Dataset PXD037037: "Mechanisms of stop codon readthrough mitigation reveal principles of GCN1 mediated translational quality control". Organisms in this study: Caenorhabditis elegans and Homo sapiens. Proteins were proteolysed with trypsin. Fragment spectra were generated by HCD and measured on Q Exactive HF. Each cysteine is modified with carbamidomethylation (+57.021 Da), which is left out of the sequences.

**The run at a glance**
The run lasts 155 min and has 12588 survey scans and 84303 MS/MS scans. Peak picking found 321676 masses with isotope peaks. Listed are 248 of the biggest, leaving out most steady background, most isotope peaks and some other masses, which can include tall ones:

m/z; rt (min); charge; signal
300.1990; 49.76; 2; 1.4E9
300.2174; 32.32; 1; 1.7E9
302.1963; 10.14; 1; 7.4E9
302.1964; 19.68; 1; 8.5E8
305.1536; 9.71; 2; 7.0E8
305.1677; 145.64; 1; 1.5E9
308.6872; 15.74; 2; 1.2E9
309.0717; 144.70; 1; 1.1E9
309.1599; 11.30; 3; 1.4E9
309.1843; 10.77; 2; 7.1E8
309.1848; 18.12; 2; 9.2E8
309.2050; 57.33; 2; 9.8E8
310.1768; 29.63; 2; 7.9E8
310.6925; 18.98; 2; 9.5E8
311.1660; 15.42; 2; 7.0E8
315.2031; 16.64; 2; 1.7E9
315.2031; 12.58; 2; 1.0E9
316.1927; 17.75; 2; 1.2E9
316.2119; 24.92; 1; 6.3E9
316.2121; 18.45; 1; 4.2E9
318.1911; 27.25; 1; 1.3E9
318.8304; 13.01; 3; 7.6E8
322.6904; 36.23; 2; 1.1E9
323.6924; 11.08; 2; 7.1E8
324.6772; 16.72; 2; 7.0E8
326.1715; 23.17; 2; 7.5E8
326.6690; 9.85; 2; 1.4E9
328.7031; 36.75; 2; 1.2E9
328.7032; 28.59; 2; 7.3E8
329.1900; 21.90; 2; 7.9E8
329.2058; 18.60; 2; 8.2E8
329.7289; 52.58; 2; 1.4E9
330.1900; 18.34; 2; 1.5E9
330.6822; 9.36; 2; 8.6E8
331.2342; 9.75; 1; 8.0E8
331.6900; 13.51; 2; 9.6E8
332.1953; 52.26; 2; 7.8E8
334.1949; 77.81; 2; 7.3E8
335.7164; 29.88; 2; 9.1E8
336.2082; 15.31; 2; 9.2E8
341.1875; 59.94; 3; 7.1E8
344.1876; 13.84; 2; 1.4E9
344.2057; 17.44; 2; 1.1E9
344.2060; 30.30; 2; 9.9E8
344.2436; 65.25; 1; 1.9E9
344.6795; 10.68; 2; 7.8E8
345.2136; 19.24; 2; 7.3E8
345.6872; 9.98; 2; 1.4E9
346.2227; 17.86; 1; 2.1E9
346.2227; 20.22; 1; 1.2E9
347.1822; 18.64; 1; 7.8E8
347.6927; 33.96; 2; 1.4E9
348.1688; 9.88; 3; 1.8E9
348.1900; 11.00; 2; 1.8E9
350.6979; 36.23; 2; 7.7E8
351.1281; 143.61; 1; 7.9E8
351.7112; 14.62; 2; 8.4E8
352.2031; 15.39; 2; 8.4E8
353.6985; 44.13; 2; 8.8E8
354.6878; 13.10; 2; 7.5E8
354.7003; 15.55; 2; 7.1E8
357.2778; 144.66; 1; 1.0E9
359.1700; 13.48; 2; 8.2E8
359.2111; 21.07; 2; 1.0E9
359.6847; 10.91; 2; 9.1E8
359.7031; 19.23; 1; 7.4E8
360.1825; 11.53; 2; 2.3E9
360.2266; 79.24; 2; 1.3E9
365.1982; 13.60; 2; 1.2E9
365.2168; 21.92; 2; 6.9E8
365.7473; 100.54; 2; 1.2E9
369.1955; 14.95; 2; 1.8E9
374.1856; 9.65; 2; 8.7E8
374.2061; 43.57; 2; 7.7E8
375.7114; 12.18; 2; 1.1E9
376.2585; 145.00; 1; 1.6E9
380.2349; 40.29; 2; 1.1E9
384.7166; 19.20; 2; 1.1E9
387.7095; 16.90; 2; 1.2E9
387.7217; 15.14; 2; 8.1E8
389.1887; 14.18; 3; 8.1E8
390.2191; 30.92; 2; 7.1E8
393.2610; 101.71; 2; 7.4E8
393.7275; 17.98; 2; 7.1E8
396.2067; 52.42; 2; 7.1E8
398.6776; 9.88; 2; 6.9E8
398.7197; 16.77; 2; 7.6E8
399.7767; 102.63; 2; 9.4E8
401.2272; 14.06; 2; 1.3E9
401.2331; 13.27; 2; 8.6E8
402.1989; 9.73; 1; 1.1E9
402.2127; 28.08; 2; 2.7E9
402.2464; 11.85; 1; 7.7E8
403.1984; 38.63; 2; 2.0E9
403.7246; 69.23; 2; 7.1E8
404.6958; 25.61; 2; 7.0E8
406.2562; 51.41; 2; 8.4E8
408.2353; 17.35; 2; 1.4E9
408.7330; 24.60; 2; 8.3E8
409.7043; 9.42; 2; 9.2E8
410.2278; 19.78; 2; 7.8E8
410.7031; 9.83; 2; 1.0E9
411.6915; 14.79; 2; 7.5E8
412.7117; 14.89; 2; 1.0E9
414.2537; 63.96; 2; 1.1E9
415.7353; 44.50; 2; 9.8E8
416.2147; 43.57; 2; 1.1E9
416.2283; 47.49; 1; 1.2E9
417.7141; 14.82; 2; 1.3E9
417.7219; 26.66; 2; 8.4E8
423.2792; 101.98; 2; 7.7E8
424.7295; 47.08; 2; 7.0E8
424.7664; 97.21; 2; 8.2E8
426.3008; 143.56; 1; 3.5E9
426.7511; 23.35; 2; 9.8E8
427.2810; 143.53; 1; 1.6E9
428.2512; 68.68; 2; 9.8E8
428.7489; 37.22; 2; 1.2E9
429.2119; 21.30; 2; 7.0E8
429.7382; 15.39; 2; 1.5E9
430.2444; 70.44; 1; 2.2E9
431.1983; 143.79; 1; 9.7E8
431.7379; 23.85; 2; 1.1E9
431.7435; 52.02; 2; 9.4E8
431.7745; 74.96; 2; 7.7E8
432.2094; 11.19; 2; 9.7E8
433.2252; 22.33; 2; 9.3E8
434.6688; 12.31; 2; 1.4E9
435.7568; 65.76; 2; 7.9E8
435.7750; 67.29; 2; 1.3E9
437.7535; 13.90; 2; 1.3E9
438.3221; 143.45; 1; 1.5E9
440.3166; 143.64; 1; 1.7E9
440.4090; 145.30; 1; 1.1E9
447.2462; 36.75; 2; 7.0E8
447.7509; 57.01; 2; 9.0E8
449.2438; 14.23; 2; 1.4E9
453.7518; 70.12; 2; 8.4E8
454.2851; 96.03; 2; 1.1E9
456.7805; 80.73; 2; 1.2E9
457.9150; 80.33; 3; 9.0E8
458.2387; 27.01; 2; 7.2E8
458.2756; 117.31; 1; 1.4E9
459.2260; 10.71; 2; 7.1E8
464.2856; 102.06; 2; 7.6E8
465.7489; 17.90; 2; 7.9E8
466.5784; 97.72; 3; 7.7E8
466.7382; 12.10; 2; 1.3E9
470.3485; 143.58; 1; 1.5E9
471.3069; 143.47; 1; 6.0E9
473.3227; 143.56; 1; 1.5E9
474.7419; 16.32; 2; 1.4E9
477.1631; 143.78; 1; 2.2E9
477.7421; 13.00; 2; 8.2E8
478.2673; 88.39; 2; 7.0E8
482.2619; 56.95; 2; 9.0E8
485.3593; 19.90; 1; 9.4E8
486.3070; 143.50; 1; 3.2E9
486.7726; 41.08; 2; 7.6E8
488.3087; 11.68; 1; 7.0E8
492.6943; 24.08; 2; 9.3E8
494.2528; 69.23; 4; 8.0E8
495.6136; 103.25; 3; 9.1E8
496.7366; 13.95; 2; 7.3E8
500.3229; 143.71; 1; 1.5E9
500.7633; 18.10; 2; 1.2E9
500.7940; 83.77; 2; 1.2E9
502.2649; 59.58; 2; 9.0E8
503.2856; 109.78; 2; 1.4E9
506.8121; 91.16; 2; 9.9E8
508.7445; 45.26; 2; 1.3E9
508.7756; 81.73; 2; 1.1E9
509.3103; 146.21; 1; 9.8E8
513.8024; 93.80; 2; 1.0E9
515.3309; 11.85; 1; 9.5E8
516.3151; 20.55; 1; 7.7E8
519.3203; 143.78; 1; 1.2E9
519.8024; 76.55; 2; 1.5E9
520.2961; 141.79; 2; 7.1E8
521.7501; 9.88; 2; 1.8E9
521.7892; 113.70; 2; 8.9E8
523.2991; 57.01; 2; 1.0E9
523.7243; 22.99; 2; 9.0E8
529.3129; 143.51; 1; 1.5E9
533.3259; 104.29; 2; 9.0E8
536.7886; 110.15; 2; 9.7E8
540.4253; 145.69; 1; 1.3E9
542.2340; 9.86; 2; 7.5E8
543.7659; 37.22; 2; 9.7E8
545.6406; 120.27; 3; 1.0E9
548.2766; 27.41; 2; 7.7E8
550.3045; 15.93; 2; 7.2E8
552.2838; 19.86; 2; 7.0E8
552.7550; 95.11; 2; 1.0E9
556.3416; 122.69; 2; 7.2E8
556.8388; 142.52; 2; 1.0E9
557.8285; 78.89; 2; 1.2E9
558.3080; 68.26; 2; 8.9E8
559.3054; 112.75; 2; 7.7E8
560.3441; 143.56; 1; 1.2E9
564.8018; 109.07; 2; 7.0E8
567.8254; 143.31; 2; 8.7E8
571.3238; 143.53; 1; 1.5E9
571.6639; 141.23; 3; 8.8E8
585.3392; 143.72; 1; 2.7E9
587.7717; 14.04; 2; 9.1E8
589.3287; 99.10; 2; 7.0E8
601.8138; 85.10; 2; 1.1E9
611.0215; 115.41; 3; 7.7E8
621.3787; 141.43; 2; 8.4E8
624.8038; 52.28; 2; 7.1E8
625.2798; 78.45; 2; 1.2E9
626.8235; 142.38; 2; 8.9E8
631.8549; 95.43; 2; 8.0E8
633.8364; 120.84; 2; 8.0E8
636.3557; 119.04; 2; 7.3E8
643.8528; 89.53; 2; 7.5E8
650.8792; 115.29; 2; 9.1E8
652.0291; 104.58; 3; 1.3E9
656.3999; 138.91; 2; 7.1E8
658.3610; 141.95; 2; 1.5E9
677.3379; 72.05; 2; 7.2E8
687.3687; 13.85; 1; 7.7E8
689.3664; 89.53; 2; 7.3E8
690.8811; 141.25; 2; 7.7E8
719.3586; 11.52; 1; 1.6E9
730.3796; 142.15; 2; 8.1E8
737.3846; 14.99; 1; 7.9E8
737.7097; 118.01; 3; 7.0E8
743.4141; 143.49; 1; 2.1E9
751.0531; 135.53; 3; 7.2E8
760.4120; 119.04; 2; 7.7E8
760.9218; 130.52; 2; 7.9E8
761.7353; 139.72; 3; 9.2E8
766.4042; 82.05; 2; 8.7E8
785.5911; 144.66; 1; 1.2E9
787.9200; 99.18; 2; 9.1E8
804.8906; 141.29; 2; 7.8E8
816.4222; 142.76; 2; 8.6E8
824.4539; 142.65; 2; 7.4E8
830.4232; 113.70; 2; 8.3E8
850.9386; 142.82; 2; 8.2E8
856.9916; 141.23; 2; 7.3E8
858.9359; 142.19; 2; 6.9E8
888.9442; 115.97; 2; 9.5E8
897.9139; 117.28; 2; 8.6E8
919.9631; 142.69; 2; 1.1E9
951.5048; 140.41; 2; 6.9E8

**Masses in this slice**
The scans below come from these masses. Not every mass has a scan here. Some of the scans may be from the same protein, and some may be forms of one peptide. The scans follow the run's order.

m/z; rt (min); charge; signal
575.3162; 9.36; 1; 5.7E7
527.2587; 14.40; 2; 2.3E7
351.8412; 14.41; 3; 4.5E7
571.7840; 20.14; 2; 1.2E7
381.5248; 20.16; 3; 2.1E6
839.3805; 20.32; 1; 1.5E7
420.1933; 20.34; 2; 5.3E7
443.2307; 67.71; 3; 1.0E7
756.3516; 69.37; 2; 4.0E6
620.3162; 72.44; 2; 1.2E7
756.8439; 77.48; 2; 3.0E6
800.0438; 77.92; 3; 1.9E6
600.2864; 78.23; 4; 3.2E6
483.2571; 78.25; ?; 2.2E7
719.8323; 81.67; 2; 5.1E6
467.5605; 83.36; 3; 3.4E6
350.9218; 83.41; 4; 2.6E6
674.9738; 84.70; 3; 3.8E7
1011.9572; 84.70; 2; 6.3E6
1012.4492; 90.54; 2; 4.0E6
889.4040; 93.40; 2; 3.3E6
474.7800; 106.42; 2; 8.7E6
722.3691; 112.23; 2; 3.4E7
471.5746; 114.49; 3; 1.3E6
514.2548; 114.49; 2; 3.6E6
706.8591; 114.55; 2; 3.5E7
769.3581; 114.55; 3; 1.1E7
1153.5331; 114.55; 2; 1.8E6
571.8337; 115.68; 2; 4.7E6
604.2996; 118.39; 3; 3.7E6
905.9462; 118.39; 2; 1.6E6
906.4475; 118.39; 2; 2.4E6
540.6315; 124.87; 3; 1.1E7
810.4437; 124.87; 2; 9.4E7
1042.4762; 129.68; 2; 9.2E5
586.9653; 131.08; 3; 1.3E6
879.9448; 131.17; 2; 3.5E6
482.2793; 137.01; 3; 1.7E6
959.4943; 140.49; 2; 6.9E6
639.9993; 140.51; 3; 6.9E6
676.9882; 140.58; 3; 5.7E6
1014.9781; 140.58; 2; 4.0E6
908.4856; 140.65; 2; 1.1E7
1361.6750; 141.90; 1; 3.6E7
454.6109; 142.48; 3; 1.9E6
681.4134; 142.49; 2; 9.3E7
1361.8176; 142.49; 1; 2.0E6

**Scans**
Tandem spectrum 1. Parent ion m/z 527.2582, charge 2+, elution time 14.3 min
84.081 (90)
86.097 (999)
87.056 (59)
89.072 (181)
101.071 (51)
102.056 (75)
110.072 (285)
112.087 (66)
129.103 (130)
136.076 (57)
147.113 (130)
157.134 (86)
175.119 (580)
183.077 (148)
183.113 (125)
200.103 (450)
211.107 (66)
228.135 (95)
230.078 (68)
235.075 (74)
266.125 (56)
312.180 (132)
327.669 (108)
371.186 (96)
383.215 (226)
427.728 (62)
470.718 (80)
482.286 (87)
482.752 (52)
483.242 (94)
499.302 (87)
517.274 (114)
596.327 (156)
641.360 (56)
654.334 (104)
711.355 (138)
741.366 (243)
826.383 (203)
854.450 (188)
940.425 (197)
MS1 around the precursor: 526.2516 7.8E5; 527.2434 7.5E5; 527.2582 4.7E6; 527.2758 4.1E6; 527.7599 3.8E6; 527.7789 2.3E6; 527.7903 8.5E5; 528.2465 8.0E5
Best hit: INDDNVAHR
Confidence: 0.99
Annotated peaks: 86.097: Imm-L/I, 87.056: Imm-N, 110.072: Imm-H, 112.087: Imm-R-17, 175.119: y1, 211.107: b2-17, 228.135: b2, 230.078: int. ND, 312.180: y2, 383.215: y3, 470.718: y8^2, 482.286: y4, 596.327: y5, 711.355: y6, 826.383: y7, 940.425: y8
Another precursor seems to contribute: AQLSHQVDR, 2+, precursor 527.28. Ions: 200.103: b2, 517.274: y4, 654.334: y5, 741.366: y6, 854.450: y7

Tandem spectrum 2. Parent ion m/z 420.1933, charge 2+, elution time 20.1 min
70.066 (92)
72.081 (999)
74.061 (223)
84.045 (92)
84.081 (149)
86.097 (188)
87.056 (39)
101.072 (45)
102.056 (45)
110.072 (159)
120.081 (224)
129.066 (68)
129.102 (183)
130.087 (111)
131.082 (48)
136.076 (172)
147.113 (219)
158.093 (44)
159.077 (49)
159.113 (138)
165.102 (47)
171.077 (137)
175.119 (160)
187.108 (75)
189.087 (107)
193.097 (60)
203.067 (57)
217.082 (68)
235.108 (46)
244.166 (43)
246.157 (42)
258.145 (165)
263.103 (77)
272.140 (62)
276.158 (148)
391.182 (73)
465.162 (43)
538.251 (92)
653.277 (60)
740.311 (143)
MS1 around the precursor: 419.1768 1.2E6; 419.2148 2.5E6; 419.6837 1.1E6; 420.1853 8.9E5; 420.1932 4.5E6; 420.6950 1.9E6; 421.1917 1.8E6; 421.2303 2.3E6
Best hit: VSDFDEK
Confidence: 0.99
Annotated peaks: 72.081: Imm-V, 84.045: Imm-E-18, 84.081: Imm-K-17, 102.056: Imm-E, 120.081: Imm-F, 129.102: y1-18, 130.087: y1-17, 147.113: y1, 159.113: a2, 187.108: b2, 203.067: int. SD, 235.108: int. DF-28, 258.145: y2-18, 263.103: int. DF, 276.158: y2, 391.182: y3, 465.162: int. SDFD, 538.251: y4, 653.277: y5, 740.311: y6

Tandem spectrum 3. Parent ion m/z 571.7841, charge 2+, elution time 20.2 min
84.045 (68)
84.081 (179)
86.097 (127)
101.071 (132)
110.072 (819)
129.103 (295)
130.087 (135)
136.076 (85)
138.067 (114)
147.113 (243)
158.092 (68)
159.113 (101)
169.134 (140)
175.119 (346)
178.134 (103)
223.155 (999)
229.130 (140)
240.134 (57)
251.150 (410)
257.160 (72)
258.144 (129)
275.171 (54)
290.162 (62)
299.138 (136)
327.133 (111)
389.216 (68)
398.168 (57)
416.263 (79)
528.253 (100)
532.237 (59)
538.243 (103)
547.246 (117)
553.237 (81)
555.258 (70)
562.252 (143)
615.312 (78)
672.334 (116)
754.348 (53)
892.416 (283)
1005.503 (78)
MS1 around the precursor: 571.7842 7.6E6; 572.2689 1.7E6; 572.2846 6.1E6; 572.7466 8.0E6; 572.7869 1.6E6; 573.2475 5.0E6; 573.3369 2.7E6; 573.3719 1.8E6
Best hit: HIGYGPENQK
Confidence: 0.99
Annotated peaks: 84.045: Imm-E-18, 84.081: Imm-K-17, 86.097: Imm-L/I, 101.071: Imm-Q, 110.072: Imm-H, 129.103: y1-18, 130.087: y1-17, 136.076: Imm-Y, 147.113: y1, 223.155: a2, 251.150: b2, 257.160: y2-18, 258.144: y2-17, 275.171: y2, 290.162: b3-18, 389.216: y3, 398.168: int. GPEN, 528.253: b5, 615.312: y5, 672.334: y6, 754.348: b7, 892.416: y8, 1005.503: y9

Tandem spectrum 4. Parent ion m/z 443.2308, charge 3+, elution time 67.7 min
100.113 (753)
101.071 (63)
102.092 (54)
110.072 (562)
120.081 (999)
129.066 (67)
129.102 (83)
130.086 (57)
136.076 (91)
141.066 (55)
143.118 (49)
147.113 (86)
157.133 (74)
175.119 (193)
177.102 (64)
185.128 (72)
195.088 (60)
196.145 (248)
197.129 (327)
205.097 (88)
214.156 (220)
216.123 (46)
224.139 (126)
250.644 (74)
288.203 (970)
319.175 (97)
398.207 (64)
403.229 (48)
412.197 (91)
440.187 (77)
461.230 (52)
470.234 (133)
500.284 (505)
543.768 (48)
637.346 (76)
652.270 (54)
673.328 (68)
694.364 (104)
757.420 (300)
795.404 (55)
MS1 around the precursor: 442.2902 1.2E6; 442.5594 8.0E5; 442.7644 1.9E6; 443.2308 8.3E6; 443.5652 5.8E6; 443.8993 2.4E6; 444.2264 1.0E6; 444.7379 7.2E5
Best hit: QLFGSTGHPDLR
Confidence: 0.99
Annotated peaks: 101.071: a1, 110.072: Imm-H, 120.081: Imm-F, 175.119: y1, 177.102: int. FG-28, 195.088: int. GH, 205.097: int. FG, 214.156: a2, 224.139: b2-18, 250.644: y4^2, 288.203: y2, 319.175: y5^2, 398.207: y7^2, 403.229: y3, 461.230: y9-18^2, 470.234: y9^2, 500.284: y4, 543.768: y10^2, 637.346: y5, 673.328: b7-18, 694.364: y6, 795.404: y7

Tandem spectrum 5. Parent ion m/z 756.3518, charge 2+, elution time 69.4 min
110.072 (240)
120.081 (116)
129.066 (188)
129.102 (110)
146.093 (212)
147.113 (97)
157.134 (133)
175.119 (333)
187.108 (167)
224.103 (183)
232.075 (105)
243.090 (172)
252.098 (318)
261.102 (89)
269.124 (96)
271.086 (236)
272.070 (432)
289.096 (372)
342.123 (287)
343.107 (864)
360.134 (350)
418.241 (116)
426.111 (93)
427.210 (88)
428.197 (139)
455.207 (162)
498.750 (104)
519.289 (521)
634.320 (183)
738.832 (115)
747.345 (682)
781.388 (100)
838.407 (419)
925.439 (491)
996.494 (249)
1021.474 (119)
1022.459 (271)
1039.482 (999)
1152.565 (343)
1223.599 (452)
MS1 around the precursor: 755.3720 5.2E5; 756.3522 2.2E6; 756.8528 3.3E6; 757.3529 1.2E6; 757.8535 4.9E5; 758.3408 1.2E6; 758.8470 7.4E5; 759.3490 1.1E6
Best hit: QCAINSGFDTSGVR
Confidence: 0.99
Annotated peaks: 120.081: Imm-F, 175.119: y1, 232.075: int. CA, 261.102: a2, 271.086: b2-18, 272.070: b2-17, 289.096: b2, 342.123: b3-18, 343.107: b3-17, 360.134: b3, 418.241: y4, 455.207: b4-18, 519.289: y5, 634.320: y6, 747.345: p-18^2, 781.388: y7, 838.407: y8, 925.439: y9, 1021.474: y10-18, 1022.459: y10-17, 1039.482: y10, 1152.565: y11, 1223.599: y12

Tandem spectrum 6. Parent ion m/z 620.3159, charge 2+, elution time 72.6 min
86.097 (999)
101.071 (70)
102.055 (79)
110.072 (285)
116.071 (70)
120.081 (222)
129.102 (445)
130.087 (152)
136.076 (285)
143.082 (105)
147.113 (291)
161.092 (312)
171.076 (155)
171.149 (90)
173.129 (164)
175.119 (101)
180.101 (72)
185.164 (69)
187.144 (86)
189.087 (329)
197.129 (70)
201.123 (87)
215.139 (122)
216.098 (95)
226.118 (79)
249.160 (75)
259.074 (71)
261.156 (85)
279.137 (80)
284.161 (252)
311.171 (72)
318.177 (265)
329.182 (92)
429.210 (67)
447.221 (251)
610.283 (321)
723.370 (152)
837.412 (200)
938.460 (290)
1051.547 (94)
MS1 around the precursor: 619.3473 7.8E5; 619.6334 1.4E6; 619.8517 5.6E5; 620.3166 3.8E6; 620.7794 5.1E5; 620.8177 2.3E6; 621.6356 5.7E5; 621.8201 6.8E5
Best hit: TSLTNLYEGNK
Confidence: 0.99
Annotated peaks: 86.097: Imm-L/I, 102.055: Imm-E, 129.102: y1-18, 130.087: y1-17, 136.076: Imm-Y, 147.113: y1, 161.092: a2, 171.076: b2-18, 173.129: int. SL-28, 187.144: int. LT-28, 189.087: b2, 197.129: int. LT-18, 201.123: int. SL, 215.139: int. LT, 216.098: int. TN, 261.156: y2, 284.161: b3-18, 311.171: int. LTN-18, 318.177: y3, 329.182: int. LTN, 429.210: y4-18, 447.221: y4, 610.283: y5, 723.370: y6, 837.412: y7, 938.460: y8, 1051.547: y9

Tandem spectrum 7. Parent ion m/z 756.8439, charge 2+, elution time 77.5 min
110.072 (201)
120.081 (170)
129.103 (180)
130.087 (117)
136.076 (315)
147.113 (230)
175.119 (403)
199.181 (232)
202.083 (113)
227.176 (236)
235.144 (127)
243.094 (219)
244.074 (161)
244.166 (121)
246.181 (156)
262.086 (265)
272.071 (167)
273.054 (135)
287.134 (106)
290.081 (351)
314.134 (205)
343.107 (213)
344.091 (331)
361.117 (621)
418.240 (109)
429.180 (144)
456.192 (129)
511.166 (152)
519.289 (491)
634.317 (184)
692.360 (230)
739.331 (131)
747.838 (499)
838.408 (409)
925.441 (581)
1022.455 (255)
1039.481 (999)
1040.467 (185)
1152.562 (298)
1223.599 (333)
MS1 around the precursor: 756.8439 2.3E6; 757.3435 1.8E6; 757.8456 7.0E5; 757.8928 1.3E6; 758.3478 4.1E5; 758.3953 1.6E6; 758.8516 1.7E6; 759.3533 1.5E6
Relative to scan 5, this peptide measures about 0.98 Da heavier. The peaks in common include that scan's y4, y5, y6, y8, y9, y10, y11 and y12. Shifted by that mass: that scan's b2 to 290.081, b3 to 361.117.
Best hit: Q[Deamidated]CAINSGFDTSGVR
Confidence: 0.99
Annotated peaks: 120.081: Imm-F, 175.119: y1, 202.083: int. NS, 262.086: a2, 272.071: b2-18, 273.054: b2-17, 290.081: b2, 343.107: b3-18, 344.091: b3-17, 361.117: b3, 418.240: y4, 456.192: b4-18, 519.289: y5, 634.317: y6, 747.838: p-18^2, 838.408: y8, 925.441: y9, 1022.455: y10-17, 1039.481: y10, 1152.562: y11, 1223.599: y12

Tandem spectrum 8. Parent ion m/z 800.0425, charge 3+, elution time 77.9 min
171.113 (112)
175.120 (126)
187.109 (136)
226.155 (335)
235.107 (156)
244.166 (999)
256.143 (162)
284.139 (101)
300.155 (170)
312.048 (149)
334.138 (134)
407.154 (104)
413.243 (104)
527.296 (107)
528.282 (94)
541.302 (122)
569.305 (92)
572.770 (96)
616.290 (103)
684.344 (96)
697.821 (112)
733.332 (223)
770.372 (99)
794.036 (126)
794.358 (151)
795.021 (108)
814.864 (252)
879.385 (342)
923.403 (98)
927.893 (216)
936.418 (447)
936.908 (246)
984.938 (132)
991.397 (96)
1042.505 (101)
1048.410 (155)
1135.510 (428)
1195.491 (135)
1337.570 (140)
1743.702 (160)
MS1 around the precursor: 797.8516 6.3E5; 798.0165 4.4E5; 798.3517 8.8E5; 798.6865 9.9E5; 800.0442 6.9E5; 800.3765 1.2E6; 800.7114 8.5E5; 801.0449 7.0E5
Best hit: KPDNYRPGTDSYAYENPWPK
Confidence: 0.99
Annotated peaks: 226.155: b2, 235.107: int. YA, 244.166: y2, 256.143: int. PW-28, 284.139: int. PW, 407.154: int. YEN, 527.296: y4, 572.770: b10^2, 616.290: b11^2, 697.821: b12^2, 733.332: b13^2, 770.372: y6, 794.036: p-18^3, 794.358: p-17^3, 814.864: b14^2, 879.385: b15^2, 927.893: b16-17^2, 936.418: b16^2, 984.938: b17^2, 1135.510: y19^2

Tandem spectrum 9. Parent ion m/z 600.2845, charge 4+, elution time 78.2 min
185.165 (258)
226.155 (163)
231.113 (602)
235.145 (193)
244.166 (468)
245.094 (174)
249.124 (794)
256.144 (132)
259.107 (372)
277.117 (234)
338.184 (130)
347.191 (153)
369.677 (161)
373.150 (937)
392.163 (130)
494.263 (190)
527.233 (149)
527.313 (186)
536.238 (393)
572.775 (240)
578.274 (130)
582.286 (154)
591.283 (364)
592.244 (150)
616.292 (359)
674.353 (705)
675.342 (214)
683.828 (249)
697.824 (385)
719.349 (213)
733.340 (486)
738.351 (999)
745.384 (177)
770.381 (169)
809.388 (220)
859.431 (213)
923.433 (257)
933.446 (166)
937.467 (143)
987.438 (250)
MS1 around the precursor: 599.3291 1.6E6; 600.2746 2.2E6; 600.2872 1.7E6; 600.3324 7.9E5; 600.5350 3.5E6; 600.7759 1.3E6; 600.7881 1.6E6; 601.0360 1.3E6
Same neutral mass as scan 8, in a different charge state and at about the same time. The peaks in common include scan 8's b2, b10^2, b11^2, b12^2, b13^2, y2 and y6.
Best hit: KPDNYRPGTDSYAYENPWPK
Confidence: 0.90
Annotated peaks: 226.155: b2, 244.166: y2, 572.775: b10^2, 616.292: b11^2, 697.824: b12^2, 733.340: b13^2, 770.381: y6, 933.446: y7
Another precursor seems to contribute: EFNAPM[Oxidation]FAEK, 2+, precursor 600.28. Ions: 277.117: b2, 347.191: y3, 494.263: y4, 738.351: y6, 809.388: y7, 923.433: y8

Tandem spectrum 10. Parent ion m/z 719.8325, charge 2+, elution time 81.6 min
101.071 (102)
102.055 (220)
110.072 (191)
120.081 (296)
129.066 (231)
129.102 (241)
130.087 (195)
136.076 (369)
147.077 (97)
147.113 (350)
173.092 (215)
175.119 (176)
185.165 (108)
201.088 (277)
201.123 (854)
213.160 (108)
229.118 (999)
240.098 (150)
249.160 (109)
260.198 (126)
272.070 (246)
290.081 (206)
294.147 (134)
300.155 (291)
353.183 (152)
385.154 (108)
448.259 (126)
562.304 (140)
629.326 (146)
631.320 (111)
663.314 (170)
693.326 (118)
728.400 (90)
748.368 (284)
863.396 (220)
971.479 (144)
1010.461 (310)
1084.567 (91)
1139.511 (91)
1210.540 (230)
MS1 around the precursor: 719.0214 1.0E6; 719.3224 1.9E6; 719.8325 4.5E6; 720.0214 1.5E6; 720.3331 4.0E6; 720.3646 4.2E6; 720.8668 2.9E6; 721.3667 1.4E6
Best hit: VEAEFDGENGMIK
Confidence: 0.99
Annotated peaks: 102.055: Imm-E, 120.081: Imm-F, 129.102: y1-18, 130.087: y1-17, 147.113: y1, 173.092: int. EA-28, 201.088: int. EA, 201.123: a2, 229.118: b2, 260.198: y2, 300.155: b3, 448.259: y4, 562.304: y5, 748.368: y7, 863.396: y8, 1010.461: y9, 1139.511: y10, 1210.540: y11

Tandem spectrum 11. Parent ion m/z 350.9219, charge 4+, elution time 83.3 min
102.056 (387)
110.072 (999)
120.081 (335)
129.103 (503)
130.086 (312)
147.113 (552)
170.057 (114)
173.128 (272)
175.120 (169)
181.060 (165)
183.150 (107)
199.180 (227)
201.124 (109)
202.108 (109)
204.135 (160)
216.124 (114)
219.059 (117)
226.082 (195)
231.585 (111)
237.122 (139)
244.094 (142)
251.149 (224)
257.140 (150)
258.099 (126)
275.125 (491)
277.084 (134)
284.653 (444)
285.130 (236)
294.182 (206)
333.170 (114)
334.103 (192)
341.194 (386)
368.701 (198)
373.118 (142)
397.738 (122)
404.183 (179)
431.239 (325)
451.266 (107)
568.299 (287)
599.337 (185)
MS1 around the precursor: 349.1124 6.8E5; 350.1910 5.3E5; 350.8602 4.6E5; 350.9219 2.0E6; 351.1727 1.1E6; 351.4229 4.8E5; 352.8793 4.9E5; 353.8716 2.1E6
Best hit: ENM[Oxidation]ESLIHHFK
Confidence: 0.99
Annotated peaks: 102.056: a1, 110.072: Imm-H, 120.081: Imm-F, 129.103: y1-18, 130.086: y1-17, 147.113: y1, 173.128: int. SL-28, 201.124: int. SL, 216.124: y3^2, 226.082: b2-18, 244.094: b2, 251.149: int. IH, 275.125: int. HH, 277.084: int. M[Oxidation]E, 284.653: y4^2, 294.182: y2, 341.194: y5^2, 373.118: b3-18, 397.738: y6^2, 431.239: y3, 451.266: int. SLIH, 568.299: y4

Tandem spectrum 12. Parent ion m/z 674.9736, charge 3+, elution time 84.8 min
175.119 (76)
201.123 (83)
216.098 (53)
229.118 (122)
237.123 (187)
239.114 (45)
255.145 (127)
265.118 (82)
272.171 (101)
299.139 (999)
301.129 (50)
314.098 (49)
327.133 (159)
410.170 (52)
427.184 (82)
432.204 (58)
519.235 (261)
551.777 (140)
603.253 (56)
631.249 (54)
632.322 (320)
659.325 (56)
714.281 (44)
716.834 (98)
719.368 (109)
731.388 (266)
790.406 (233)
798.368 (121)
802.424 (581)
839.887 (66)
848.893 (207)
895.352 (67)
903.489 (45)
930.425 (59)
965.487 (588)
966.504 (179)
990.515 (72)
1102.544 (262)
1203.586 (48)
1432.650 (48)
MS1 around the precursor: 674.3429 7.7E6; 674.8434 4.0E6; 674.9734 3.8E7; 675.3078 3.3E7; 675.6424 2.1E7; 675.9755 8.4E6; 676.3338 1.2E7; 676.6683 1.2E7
Best hit: YYTYDNTHYAVISCPR
Confidence: 0.99
Annotated peaks: 175.119: y1, 201.123: int. IS, 216.098: int. NT, 237.123: int. YT-28, 239.114: int. TH, 255.145: y2-17, 265.118: int. YT, 272.171: y2, 299.139: a2, 301.129: int. HY, 327.133: b2, 410.170: b3-18, 432.204: y3, 519.235: y4, 551.777: y9^2, 632.322: y5, 659.325: y11^2, 716.834: y12^2, 731.388: y6, 798.368: y13^2, 802.424: y7, 839.887: y14-18^2, 848.893: y14^2, 930.425: y15^2, 965.487: y8, 1102.544: y9, 1203.586: y10, 1432.650: y12

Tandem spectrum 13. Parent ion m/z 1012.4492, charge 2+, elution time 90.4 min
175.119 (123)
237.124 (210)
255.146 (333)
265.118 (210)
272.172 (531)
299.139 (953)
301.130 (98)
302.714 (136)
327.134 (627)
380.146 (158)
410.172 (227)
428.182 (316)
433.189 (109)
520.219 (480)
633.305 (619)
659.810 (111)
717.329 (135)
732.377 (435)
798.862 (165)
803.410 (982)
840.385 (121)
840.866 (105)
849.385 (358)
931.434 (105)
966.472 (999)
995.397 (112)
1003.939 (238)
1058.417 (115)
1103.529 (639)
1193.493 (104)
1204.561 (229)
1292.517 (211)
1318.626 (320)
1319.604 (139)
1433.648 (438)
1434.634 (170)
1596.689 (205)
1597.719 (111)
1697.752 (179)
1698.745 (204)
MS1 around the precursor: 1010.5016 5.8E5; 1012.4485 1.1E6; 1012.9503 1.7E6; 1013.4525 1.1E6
Best hit: no confident match

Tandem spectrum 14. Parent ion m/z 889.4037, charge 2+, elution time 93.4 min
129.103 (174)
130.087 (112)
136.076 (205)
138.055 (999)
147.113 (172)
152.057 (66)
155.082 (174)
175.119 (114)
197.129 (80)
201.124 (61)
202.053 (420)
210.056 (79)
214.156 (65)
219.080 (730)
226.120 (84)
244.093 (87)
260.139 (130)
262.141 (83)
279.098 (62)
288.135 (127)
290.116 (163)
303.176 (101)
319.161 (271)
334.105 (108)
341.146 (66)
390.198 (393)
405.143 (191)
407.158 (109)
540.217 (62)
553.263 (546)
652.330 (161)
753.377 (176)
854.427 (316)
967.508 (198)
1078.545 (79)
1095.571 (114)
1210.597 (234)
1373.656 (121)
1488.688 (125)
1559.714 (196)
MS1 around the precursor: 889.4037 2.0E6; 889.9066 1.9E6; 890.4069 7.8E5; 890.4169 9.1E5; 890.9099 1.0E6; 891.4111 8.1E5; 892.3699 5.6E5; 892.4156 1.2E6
Best hit: AM[Oxidation]ADYDQLTTVYAGDK
Confidence: 0.99
Annotated peaks: 129.103: y1-18, 130.087: y1-17, 136.076: Imm-Y, 147.113: y1, 155.082: b2-64, 201.124: int. TV, 219.080: b2, 226.120: b3-64, 244.093: int. DQ, 262.141: y2, 279.098: int. DY, 290.116: b3, 319.161: y3, 334.105: int. M[Oxidation]AD, 341.146: b4-64, 390.198: y4, 405.143: b4, 407.158: int. YDQ, 553.263: y5, 652.330: y6, 753.377: y7, 854.427: y8, 967.508: y9, 1078.545: y10-17, 1095.571: y10, 1210.597: y11, 1373.656: y12, 1488.688: y13, 1559.714: y14

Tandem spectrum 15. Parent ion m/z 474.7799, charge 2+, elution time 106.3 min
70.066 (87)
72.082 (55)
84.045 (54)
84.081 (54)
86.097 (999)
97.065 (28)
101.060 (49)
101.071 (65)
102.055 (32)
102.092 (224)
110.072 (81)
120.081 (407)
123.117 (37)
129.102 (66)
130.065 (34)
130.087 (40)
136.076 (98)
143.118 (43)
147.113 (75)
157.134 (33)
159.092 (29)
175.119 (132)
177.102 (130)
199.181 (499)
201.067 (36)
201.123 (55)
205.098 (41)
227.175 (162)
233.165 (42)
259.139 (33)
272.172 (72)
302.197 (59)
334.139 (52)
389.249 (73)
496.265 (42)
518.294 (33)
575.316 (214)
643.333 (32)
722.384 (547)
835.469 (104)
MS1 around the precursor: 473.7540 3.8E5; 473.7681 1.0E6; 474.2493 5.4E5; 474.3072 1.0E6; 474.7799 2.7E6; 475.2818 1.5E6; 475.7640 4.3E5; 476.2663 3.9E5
Best hit: ILFGELTR
Confidence: 0.99
Annotated peaks: 84.045: Imm-E-18, 86.097: Imm-L/I, 102.055: Imm-E, 120.081: Imm-F, 175.119: y1, 177.102: int. FG-28, 199.181: a2, 205.098: int. FG, 227.175: b2, 259.139: y2-17, 334.139: int. FGE, 389.249: y3, 518.294: y4, 575.316: y5, 722.384: y6, 835.469: y7

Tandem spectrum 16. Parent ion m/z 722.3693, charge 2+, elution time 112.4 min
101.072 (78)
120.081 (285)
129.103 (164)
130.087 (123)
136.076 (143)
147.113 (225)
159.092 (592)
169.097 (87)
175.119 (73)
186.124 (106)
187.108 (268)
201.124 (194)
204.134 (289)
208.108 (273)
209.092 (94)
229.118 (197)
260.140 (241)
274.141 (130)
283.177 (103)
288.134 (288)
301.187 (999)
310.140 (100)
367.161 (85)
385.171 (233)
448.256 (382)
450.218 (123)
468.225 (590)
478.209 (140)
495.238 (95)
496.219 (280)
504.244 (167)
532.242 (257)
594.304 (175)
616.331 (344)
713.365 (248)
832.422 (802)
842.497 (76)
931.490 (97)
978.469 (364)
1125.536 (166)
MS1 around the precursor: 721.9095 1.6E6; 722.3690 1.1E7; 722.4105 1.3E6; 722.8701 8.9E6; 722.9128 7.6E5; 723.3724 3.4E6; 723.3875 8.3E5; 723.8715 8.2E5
Best hit: QPTWVPATDFPGK
Confidence: 0.99
Annotated peaks: 101.072: a1, 120.081: Imm-F, 129.103: y1-18, 130.087: y1-17, 147.113: y1, 159.092: Imm-W, 169.097: int. PA, 186.124: y2-18, 187.108: y2-17, 204.134: y2, 208.108: b2-18, 209.092: b2-17, 260.140: int. TW-28, 283.177: y3-18, 288.134: int. TW, 301.187: y3, 310.140: b3-17, 385.171: int. PATD, 448.256: y4, 495.238: b4-18, 496.219: b4-17, 532.242: int. PATDF, 594.304: b5-18, 713.365: p-18^2, 832.422: y8, 931.490: y9, 978.469: b9-18, 1125.536: b10-18

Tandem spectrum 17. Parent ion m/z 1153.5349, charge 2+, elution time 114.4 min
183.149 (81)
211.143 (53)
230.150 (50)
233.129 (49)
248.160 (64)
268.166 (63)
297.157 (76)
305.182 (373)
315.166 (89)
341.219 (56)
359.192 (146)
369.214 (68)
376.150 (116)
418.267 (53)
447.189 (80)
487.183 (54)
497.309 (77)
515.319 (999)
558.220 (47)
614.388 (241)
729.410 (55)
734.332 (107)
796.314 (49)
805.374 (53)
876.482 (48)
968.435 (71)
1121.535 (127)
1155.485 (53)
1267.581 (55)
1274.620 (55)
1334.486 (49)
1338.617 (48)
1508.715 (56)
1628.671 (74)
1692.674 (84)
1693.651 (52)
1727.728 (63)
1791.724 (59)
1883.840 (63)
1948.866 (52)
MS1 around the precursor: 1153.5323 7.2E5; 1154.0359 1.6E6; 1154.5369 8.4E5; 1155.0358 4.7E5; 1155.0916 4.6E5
Best hit: KTEPYDAYADM[Oxidation]EFDVPIGTK
Confidence: 0.99
Annotated peaks: 183.149: int. PI-28, 211.143: int. PI, 230.150: b2, 248.160: y2, 268.166: int. PIG, 305.182: y3, 359.192: b3, 369.214: int. PIGT, 376.150: int. PYD, 418.267: y4, 447.189: int. PYDA, 497.309: y5-18, 515.319: y5, 614.388: y6, 729.410: y7, 734.332: b6, 805.374: b7, 876.482: y8, 968.435: b8, 1121.535: p-64^2, 1267.581: y11, 1274.620: y12-64, 1338.617: y12, 1628.671: b14-64, 1692.674: b14

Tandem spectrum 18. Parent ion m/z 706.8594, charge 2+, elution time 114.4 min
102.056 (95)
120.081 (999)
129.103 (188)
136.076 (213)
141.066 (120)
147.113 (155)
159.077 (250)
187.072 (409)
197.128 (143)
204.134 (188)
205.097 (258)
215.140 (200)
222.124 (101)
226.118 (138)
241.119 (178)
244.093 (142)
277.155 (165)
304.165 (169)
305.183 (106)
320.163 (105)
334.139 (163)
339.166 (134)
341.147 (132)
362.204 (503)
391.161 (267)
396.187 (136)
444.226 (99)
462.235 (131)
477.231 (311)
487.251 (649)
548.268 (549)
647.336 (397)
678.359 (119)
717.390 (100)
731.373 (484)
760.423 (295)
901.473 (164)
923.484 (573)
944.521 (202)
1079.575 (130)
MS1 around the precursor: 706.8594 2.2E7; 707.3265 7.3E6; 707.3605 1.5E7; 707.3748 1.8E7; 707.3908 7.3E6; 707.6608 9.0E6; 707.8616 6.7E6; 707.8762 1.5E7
Best hit: GEFGVYLVADGTGK
Confidence: 0.99
Annotated peaks: 102.056: Imm-E, 120.081: Imm-F, 129.103: y1-18, 136.076: Imm-Y, 147.113: y1, 159.077: a2, 187.072: b2, 204.134: y2, 205.097: int. FG, 244.093: int. ADG, 277.155: int. YL, 304.165: int. FGV, 305.183: y3, 320.163: int. GVY, 334.139: b3, 362.204: y4, 391.161: b4, 477.231: y5, 548.268: y6, 647.336: y7, 760.423: y8, 923.484: y9, 1079.575: y11

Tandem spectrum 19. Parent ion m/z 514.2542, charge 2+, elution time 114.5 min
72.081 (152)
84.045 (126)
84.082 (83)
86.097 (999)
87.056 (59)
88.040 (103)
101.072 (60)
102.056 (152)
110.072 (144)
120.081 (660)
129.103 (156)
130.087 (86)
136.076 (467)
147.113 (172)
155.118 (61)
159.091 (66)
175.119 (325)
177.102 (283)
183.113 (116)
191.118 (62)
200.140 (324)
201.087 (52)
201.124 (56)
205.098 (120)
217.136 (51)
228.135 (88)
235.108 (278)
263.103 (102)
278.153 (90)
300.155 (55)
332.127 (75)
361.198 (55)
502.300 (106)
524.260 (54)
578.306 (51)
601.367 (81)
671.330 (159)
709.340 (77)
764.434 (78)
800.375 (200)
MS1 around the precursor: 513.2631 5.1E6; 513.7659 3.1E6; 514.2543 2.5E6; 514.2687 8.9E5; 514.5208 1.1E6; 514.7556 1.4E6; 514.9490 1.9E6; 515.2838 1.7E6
Best hit: NLEFYWR
Confidence: 0.99
Annotated peaks: 84.045: Imm-E-18, 86.097: Imm-L/I, 87.056: a1, 102.056: Imm-E, 120.081: Imm-F, 136.076: Imm-Y, 159.091: Imm-W, 175.119: y1, 200.140: a2, 228.135: b2, 361.198: y2, 524.260: y3, 671.330: y4, 800.375: y5

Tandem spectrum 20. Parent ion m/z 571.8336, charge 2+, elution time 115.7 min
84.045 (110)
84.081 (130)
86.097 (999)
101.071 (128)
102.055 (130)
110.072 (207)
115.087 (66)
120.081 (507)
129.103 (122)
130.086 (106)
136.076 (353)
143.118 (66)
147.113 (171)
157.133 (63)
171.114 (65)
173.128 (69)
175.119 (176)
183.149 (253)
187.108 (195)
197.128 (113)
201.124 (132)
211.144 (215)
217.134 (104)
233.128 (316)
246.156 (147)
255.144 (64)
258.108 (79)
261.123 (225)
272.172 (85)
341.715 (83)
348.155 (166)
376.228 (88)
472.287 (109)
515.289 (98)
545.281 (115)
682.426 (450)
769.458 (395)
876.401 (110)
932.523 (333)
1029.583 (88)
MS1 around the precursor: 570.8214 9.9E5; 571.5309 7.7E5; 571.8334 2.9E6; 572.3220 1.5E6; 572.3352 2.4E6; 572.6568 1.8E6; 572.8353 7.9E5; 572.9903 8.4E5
Best hit: LPYSPLSIPR
Confidence: 0.99
Annotated peaks: 86.097: Imm-L/I, 136.076: Imm-Y, 173.128: int. LS-28, 175.119: y1, 183.149: a2, 201.124: int. LS, 211.144: b2, 233.128: int. PY-28, 255.144: y2-17, 261.123: int. PY, 272.172: y2, 341.715: y6^2, 348.155: int. PYS, 376.228: y7-18^2, 472.287: y4, 515.289: y9^2, 682.426: y6, 769.458: y7, 932.523: y8, 1029.583: y9

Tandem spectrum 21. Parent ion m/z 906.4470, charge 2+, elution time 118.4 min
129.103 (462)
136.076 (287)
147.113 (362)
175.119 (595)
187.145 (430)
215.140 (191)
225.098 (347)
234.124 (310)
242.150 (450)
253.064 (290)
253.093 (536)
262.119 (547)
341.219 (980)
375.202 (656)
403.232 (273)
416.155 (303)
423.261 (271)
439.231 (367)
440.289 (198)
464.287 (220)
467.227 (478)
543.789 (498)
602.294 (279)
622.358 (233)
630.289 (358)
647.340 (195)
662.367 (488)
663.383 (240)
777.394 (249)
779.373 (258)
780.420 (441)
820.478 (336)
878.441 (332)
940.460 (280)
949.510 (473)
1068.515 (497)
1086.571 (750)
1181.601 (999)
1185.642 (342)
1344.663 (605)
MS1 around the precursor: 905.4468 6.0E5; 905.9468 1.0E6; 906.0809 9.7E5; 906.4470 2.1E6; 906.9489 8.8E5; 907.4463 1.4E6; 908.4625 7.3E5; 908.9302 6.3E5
Best hit: TIDHYLQYDCLLTR via the M+1 peak
Confidence: 0.99
Annotated peaks: 136.076: Imm-Y, 175.119: y1, 187.145: a2, 215.140: b2, 416.155: int. DHY, 439.231: a4, 467.227: b4, 602.294: a5, 630.289: b5, 662.367: y5, 777.394: y6, 940.460: y7, 1068.515: y8, 1181.601: y9, 1344.663: y10

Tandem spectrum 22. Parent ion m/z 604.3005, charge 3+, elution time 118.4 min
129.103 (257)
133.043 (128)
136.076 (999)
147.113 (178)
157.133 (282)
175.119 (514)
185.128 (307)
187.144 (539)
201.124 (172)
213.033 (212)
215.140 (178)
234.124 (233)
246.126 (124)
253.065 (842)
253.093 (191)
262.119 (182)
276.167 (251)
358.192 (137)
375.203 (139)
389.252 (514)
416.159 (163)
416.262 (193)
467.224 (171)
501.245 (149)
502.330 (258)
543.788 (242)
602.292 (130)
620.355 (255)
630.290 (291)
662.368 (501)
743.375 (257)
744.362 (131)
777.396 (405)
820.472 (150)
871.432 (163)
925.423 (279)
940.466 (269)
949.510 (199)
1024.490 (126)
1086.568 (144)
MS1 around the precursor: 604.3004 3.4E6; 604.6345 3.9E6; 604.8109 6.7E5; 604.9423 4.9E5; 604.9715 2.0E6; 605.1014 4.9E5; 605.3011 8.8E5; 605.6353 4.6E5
Best hit: TIDHYLQYDCLLTR
Confidence: 0.99
Annotated peaks: 133.043: Imm-C(cam), 136.076: Imm-Y, 175.119: y1, 187.144: a2, 215.140: b2, 253.093: int. DH, 276.167: y2, 389.252: y3, 416.159: int. DHY, 467.224: b4, 602.292: a5, 630.290: b5, 662.368: y5, 743.375: b6, 777.396: y6, 871.432: b7, 940.466: y7

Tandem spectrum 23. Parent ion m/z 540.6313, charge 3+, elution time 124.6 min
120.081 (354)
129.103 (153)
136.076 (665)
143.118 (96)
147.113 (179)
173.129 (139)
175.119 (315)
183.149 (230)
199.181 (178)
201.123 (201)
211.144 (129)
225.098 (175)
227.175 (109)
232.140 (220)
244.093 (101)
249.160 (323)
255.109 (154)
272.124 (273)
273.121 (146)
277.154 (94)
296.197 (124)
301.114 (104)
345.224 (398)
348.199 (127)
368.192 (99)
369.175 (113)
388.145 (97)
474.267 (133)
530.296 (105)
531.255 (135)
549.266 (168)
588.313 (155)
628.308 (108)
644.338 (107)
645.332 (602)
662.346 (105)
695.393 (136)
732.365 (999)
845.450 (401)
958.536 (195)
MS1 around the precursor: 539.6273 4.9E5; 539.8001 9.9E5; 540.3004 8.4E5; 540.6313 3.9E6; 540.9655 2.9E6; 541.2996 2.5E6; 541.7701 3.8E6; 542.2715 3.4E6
Best hit: LYANSILLSGNEIGR
Confidence: 0.99
Annotated peaks: 136.076: Imm-Y, 173.129: int. SI-28, 175.119: y1, 199.181: int. IL-28, 201.123: int. SI, 227.175: int. IL, 232.140: y2, 244.093: int. NE, 249.160: a2, 255.109: int. ANS-18, 273.121: int. ANS, 277.154: b2, 301.114: int. GNE, 345.224: y3, 388.145: int. SGNE, 474.267: y4, 531.255: b5-18, 549.266: b5, 588.313: y5, 628.308: y6-17, 644.338: b6-18, 645.332: y6, 662.346: b6, 732.365: y7, 845.450: y8, 958.536: y9

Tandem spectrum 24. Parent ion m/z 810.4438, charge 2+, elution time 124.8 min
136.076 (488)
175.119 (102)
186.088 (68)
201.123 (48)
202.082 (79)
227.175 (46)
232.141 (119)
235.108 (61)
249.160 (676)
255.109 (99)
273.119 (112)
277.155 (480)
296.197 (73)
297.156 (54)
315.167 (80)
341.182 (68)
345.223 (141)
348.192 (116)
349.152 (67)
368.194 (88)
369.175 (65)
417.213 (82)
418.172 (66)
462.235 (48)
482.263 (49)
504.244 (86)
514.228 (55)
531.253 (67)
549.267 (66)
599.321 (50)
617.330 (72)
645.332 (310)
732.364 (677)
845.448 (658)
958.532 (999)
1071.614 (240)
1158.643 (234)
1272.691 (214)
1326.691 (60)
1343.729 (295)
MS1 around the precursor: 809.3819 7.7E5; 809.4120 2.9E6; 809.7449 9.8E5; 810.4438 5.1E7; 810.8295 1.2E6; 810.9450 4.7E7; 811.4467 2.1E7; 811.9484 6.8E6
Same neutral mass as scan 23, at another charge and at about the same time. Recurring here: scan 23's b5, y1, y2, y3, y6, y7, y8 and y9.
Best hit: LYANSILLSGNEIGR
Confidence: 0.99
Annotated peaks: 136.076: Imm-Y, 175.119: y1, 186.088: int. AN, 201.123: int. SI, 202.082: int. NS, 227.175: int. IL, 232.141: y2, 235.108: int. YA, 249.160: a2, 255.109: int. ANS-18, 273.119: int. ANS, 277.155: b2, 297.156: int. NSI-18, 315.167: int. NSI, 345.223: y3, 348.192: b3, 349.152: int. YAN, 462.235: b4, 531.253: b5-18, 549.267: b5, 645.332: y6, 732.364: y7, 845.448: y8, 958.532: y9, 1071.614: y10, 1158.643: y11, 1272.691: y12, 1326.691: y13-17, 1343.729: y13

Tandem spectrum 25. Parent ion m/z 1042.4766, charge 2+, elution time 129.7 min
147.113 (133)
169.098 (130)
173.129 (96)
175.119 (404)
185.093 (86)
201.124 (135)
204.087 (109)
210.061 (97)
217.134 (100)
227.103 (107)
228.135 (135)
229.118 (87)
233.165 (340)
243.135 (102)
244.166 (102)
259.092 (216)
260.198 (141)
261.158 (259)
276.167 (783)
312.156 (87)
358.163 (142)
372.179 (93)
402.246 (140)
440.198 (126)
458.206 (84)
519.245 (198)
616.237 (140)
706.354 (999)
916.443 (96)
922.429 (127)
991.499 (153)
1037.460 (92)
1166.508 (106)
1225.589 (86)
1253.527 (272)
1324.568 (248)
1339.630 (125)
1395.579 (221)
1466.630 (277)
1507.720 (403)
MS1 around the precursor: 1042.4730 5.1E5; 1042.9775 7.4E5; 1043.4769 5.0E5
Best hit: FIEEVAAASEDTDPFADTR
Confidence: 0.99
Annotated peaks: 175.119: y1, 201.124: int. EV-28, 229.118: int. EV, 233.165: a2, 243.135: int. IE, 259.092: int. EE, 261.158: b2, 276.167: y2, 358.163: int. EEV, 372.179: int. IEE, 519.245: b4, 706.354: y6, 922.429: y8, 1037.460: y9, 1166.508: y10, 1253.527: y11, 1324.568: y12, 1466.630: y14

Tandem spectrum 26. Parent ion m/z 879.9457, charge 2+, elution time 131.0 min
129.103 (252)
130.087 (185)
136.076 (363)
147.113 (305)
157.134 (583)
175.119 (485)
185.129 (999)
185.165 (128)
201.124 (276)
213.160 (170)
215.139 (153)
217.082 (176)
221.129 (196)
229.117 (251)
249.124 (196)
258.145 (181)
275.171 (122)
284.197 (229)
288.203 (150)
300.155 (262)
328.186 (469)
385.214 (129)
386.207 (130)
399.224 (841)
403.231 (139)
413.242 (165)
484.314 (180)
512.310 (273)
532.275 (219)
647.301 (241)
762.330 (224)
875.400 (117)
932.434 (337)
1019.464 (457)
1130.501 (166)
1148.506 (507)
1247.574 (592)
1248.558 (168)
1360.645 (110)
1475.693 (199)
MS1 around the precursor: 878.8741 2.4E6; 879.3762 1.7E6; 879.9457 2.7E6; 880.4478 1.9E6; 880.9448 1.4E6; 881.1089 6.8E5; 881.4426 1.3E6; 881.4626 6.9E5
Best hit: ALVDIVESGLDDEQQK
Confidence: 0.99
Annotated peaks: 129.103: y1-18, 130.087: y1-17, 147.113: y1, 157.134: a2, 185.129: b2, 185.165: int. LV-28, 201.124: int. DI-28, 213.160: int. LV, 217.082: int. ES, 229.117: int. DI, 258.145: y2-17, 275.171: y2, 284.197: b3, 328.186: int. LVD, 386.207: y3-17, 399.224: b4, 403.231: y3, 484.314: a5, 512.310: b5, 532.275: y4, 647.301: y5, 762.330: y6, 875.400: y7, 932.434: y8, 1019.464: y9, 1130.501: y10-18, 1148.506: y10, 1247.574: y11, 1360.645: y12, 1475.693: y13

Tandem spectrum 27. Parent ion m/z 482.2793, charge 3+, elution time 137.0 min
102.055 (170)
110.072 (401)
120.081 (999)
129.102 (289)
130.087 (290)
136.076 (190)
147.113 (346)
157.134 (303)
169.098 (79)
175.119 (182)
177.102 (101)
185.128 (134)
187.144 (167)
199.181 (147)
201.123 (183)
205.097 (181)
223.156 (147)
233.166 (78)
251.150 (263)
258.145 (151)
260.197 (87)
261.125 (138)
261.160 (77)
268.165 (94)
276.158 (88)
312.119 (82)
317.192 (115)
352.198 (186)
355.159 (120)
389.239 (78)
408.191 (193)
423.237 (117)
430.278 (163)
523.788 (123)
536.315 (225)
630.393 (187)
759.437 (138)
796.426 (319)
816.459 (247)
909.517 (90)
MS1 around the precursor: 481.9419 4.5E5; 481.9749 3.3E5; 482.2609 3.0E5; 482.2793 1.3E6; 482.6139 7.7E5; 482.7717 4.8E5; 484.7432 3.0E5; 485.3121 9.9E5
Best hit: LATIHLPYFIEK
Confidence: 0.99
Annotated peaks: 102.055: Imm-E, 110.072: Imm-H, 120.081: Imm-F, 129.102: y1-18, 130.087: y1-17, 136.076: Imm-Y, 147.113: y1, 157.134: a2, 185.128: b2, 223.156: int. IH-28, 233.166: int. FI-28, 251.150: int. IH, 258.145: y2-18, 261.125: int. PY, 261.160: int. FI, 268.165: b3-18, 276.158: y2, 352.198: int. TIH, 389.239: y3, 408.191: int. PYF, 423.237: int. ATIH, 523.788: y8^2, 536.315: b5, 796.426: y6, 909.517: b8

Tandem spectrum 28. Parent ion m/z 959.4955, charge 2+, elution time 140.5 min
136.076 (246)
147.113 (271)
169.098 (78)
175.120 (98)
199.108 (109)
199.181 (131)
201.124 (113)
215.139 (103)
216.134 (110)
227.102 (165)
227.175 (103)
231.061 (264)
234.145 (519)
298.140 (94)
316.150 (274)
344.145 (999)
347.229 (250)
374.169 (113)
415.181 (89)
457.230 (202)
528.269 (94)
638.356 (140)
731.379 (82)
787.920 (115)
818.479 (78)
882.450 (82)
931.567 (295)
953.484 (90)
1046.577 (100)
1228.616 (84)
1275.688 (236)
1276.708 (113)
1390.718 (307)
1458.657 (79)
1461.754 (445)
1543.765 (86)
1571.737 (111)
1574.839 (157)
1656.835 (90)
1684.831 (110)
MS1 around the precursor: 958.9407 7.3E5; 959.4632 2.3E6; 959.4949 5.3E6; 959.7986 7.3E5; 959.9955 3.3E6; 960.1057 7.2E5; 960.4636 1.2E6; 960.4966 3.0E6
Best hit: DDILADTQDIRDSILSK
Confidence: 0.99
Annotated peaks: 147.113: y1, 199.181: int. IL-28, 201.124: int. SI, 216.134: y2-18, 227.175: int. IL, 231.061: b2, 234.145: y2, 316.150: a3, 344.145: b3, 347.229: y3, 457.230: b4, 528.269: b5, 638.356: y11^2, 731.379: y13^2, 787.920: y14^2, 818.479: y7, 931.567: y8, 1046.577: y9, 1275.688: y11, 1390.718: y12, 1458.657: b13, 1461.754: y13, 1543.765: a14, 1571.737: b14, 1574.839: y14, 1656.835: a15, 1684.831: b15

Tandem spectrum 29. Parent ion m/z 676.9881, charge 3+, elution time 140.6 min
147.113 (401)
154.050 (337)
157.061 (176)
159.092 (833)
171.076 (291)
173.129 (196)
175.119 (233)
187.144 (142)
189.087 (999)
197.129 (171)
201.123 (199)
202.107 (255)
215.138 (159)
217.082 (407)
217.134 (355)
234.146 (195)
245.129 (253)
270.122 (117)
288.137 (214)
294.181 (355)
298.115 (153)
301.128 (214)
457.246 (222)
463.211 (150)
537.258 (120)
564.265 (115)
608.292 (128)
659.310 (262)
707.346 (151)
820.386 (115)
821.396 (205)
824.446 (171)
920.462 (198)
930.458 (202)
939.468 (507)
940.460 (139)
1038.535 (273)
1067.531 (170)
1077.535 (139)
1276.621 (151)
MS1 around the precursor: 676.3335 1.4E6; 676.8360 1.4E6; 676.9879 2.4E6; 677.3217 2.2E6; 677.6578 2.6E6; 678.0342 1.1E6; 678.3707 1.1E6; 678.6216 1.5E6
Best hit: SEWNVHAQFGTLSDYFK
Confidence: 0.99
Annotated peaks: 147.113: y1, 159.092: Imm-W, 173.129: int. LS-28, 187.144: int. TL-28, 189.087: a2, 197.129: int. TL-18, 201.123: int. LS, 215.138: int. TL, 217.082: b2, 294.181: y2, 301.128: int. WN, 457.246: y3, 537.258: int. WNVH, 659.310: y5, 707.346: y12^2, 930.458: y8, 1077.535: y9, 1276.621: y11

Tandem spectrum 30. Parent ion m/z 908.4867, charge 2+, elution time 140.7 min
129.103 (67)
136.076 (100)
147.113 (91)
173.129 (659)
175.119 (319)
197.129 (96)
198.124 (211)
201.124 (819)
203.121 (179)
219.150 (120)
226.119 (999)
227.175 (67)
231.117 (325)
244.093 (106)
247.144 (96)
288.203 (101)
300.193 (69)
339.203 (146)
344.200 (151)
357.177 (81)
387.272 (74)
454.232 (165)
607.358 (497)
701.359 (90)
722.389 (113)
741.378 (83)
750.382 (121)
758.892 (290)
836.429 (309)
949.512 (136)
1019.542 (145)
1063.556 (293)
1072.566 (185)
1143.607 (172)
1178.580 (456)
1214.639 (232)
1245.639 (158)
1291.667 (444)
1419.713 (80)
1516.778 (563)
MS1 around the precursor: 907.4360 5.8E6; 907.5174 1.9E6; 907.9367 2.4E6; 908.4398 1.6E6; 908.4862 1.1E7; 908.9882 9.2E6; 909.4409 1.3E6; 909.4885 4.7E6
Best hit: SIVPQIDNLNDGYVLR
Confidence: 0.99
Annotated peaks: 136.076: Imm-Y, 173.129: a2, 175.119: y1, 197.129: int. VP, 198.124: int. PQ-28, 201.124: b2, 226.119: int. PQ, 288.203: y2, 300.193: b3, 339.203: int. PQI, 357.177: int. QID, 387.272: y3, 454.232: int. PQID, 607.358: y5, 701.359: y12-18^2, 722.389: y6, 750.382: y13-17^2, 758.892: y13^2, 836.429: y7, 949.512: y8, 1063.556: y9, 1178.580: y10, 1291.667: y11, 1419.713: y12, 1516.778: y13

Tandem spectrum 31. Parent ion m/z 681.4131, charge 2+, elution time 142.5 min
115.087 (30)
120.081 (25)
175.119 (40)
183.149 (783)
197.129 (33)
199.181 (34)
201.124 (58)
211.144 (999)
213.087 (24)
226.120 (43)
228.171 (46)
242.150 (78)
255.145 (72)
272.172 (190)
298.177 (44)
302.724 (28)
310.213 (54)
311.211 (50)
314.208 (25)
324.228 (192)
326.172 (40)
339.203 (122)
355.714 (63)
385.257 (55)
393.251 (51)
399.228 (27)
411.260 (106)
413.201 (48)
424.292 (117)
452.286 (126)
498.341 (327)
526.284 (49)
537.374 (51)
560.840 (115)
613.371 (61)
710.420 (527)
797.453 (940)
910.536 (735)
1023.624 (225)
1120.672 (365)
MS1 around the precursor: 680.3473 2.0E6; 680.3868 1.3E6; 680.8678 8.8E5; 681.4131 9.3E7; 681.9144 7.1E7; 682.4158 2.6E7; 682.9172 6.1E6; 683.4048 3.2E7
Best hit: AGLPLISPDLIPR
Confidence: 0.99
Annotated peaks: 175.119: y1, 183.149: int. LP-28, 201.124: int. IS, 211.144: int. LP, 213.087: int. PD, 242.150: b3, 255.145: y2-17, 272.172: y2, 298.177: int. ISP, 311.211: a4, 314.208: int. LIS, 324.228: int. LPL, 326.172: int. PDL, 339.203: b4, 355.714: y6^2, 385.257: y3, 399.228: y7^2, 411.260: int. PLIS, 413.201: int. ISPD, 424.292: a5, 452.286: b5, 498.341: y4, 560.840: y10^2, 613.371: y5, 710.420: y6, 797.453: y7, 910.536: y8, 1023.624: y9, 1120.672: y10

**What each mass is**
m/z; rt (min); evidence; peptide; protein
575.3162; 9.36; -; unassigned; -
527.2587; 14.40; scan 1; INDDNVAHR; aman-2
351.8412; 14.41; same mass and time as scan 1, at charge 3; INDDNVAHR; aman-2
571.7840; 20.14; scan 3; HIGYGPENQK; lipl-7
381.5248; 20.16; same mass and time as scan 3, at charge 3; HIGYGPENQK; lipl-7
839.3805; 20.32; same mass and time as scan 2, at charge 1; VSDFDEK; gas-1
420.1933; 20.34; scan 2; VSDFDEK; gas-1
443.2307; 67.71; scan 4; QLFGSTGHPDLR; aman-2
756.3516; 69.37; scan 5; QCAINSGFDTSGVR; DB domain-containing protein (P90889)
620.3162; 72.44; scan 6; TSLTNLYEGNK; aman-2
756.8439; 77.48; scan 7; Q[Deamidated]CAINSGFDTSGVR; DB domain-containing protein (P90889)
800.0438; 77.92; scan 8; KPDNYRPGTDSYAYENPWPK; ndub-11
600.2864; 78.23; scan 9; KPDNYRPGTDSYAYENPWPK; ndub-11
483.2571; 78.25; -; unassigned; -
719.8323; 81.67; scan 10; VEAEFDGENGMIK; aman-2
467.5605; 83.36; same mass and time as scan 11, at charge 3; ENM[Oxidation]ESLIHHFK; gas-1
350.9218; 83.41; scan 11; ENM[Oxidation]ESLIHHFK; gas-1
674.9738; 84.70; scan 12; YYTYDNTHYAVISCPR; y62h9a.3
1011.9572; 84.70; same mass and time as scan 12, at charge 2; YYTYDNTHYAVISCPR; y62h9a.3
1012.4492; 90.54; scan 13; unassigned; -
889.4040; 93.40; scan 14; AM[Oxidation]ADYDQLTTVYAGDK; ctg-1
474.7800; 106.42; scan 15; ILFGELTR; a variant or close relative of gas-1
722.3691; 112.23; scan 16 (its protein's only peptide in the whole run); QPTWVPATDFPGK; ret-1 (rests on one peptide)
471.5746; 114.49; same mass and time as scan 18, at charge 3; GEFGVYLVADGTGK; gas-1
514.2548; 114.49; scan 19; NLEFYWR; aman-2
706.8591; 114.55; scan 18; GEFGVYLVADGTGK; gas-1
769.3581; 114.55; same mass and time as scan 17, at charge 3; KTEPYDAYADM[Oxidation]EFDVPIGTK; gas-1
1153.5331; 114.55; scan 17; KTEPYDAYADM[Oxidation]EFDVPIGTK; gas-1
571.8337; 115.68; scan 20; LPYSPLSIPR; lipl-7
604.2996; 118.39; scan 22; TIDHYLQYDCLLTR; cept-2
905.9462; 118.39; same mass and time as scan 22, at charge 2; TIDHYLQYDCLLTR; cept-2
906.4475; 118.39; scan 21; TIDHYLQYDCLLTR via the M+1 peak; cept-2
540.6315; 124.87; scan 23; LYANSILLSGNEIGR; F-ATPase gamma subunit (Q95XJ0)
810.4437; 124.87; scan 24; LYANSILLSGNEIGR; F-ATPase gamma subunit (Q95XJ0)
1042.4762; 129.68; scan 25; FIEEVAAASEDTDPFADTR; sftb-1
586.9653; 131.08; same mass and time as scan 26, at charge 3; ALVDIVESGLDDEQQK; sftb-1
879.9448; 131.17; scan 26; ALVDIVESGLDDEQQK; sftb-1
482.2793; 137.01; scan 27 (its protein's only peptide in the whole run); LATIHLPYFIEK; tex-2 (rests on one peptide)
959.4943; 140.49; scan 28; DDILADTQDIRDSILSK; lipl-7
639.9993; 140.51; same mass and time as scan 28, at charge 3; DDILADTQDIRDSILSK; lipl-7
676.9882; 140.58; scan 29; SEWNVHAQFGTLSDYFK; aman-2
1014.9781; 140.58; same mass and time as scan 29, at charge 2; SEWNVHAQFGTLSDYFK; aman-2
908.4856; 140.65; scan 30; SIVPQIDNLNDGYVLR; ctg-1
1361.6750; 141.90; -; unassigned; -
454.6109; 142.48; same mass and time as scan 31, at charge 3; AGLPLISPDLIPR; ndub-11
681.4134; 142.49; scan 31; AGLPLISPDLIPR; ndub-11
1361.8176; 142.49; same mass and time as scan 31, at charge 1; AGLPLISPDLIPR; ndub-11

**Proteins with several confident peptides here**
- Scans 1, 4, 6, 10, 19 and 29: 6 peptides of Alpha-mannosidase (aman-2, Q2PJ74). These scans cover residues 344-362, 408-416, 470-486, 761-773 and 1117-1127 of its 1145 residues.
- Scans 2, 11, 15, 17 and 18: 5 peptides of Probable NADH dehydrogenase [ubiquinone] iron-sulfur protein 2, mitochondrial (gas-1, Q93873) or of its close relatives.
- Scans 3, 20 and 28: 3 peptides of Lipase (lipl-7, O17766). These scans cover residues 122-131, 224-233 and 337-353 of its 409 residues.
- Scans 8, 9 and 31: 2 peptides of NADH dehydrogenase [ubiquinone] 1 beta subcomplex subunit 11, mitochondrial (ndub-11, O44509). These scans cover residues 36-55 and 149-161 of its 181 residues.
- Scans 14 and 30: 2 peptides of Protein ctg-1 (ctg-1, O17907). These scans cover residues 22-37 and 273-288 of its 383 residues.
- Scans 25 and 26: 2 peptides of Splicing factor 3B subunit 1 domain-containing protein (sftb-1, G5EEQ8). These scans cover residues 95-113 and 703-718 of its 1322 residues.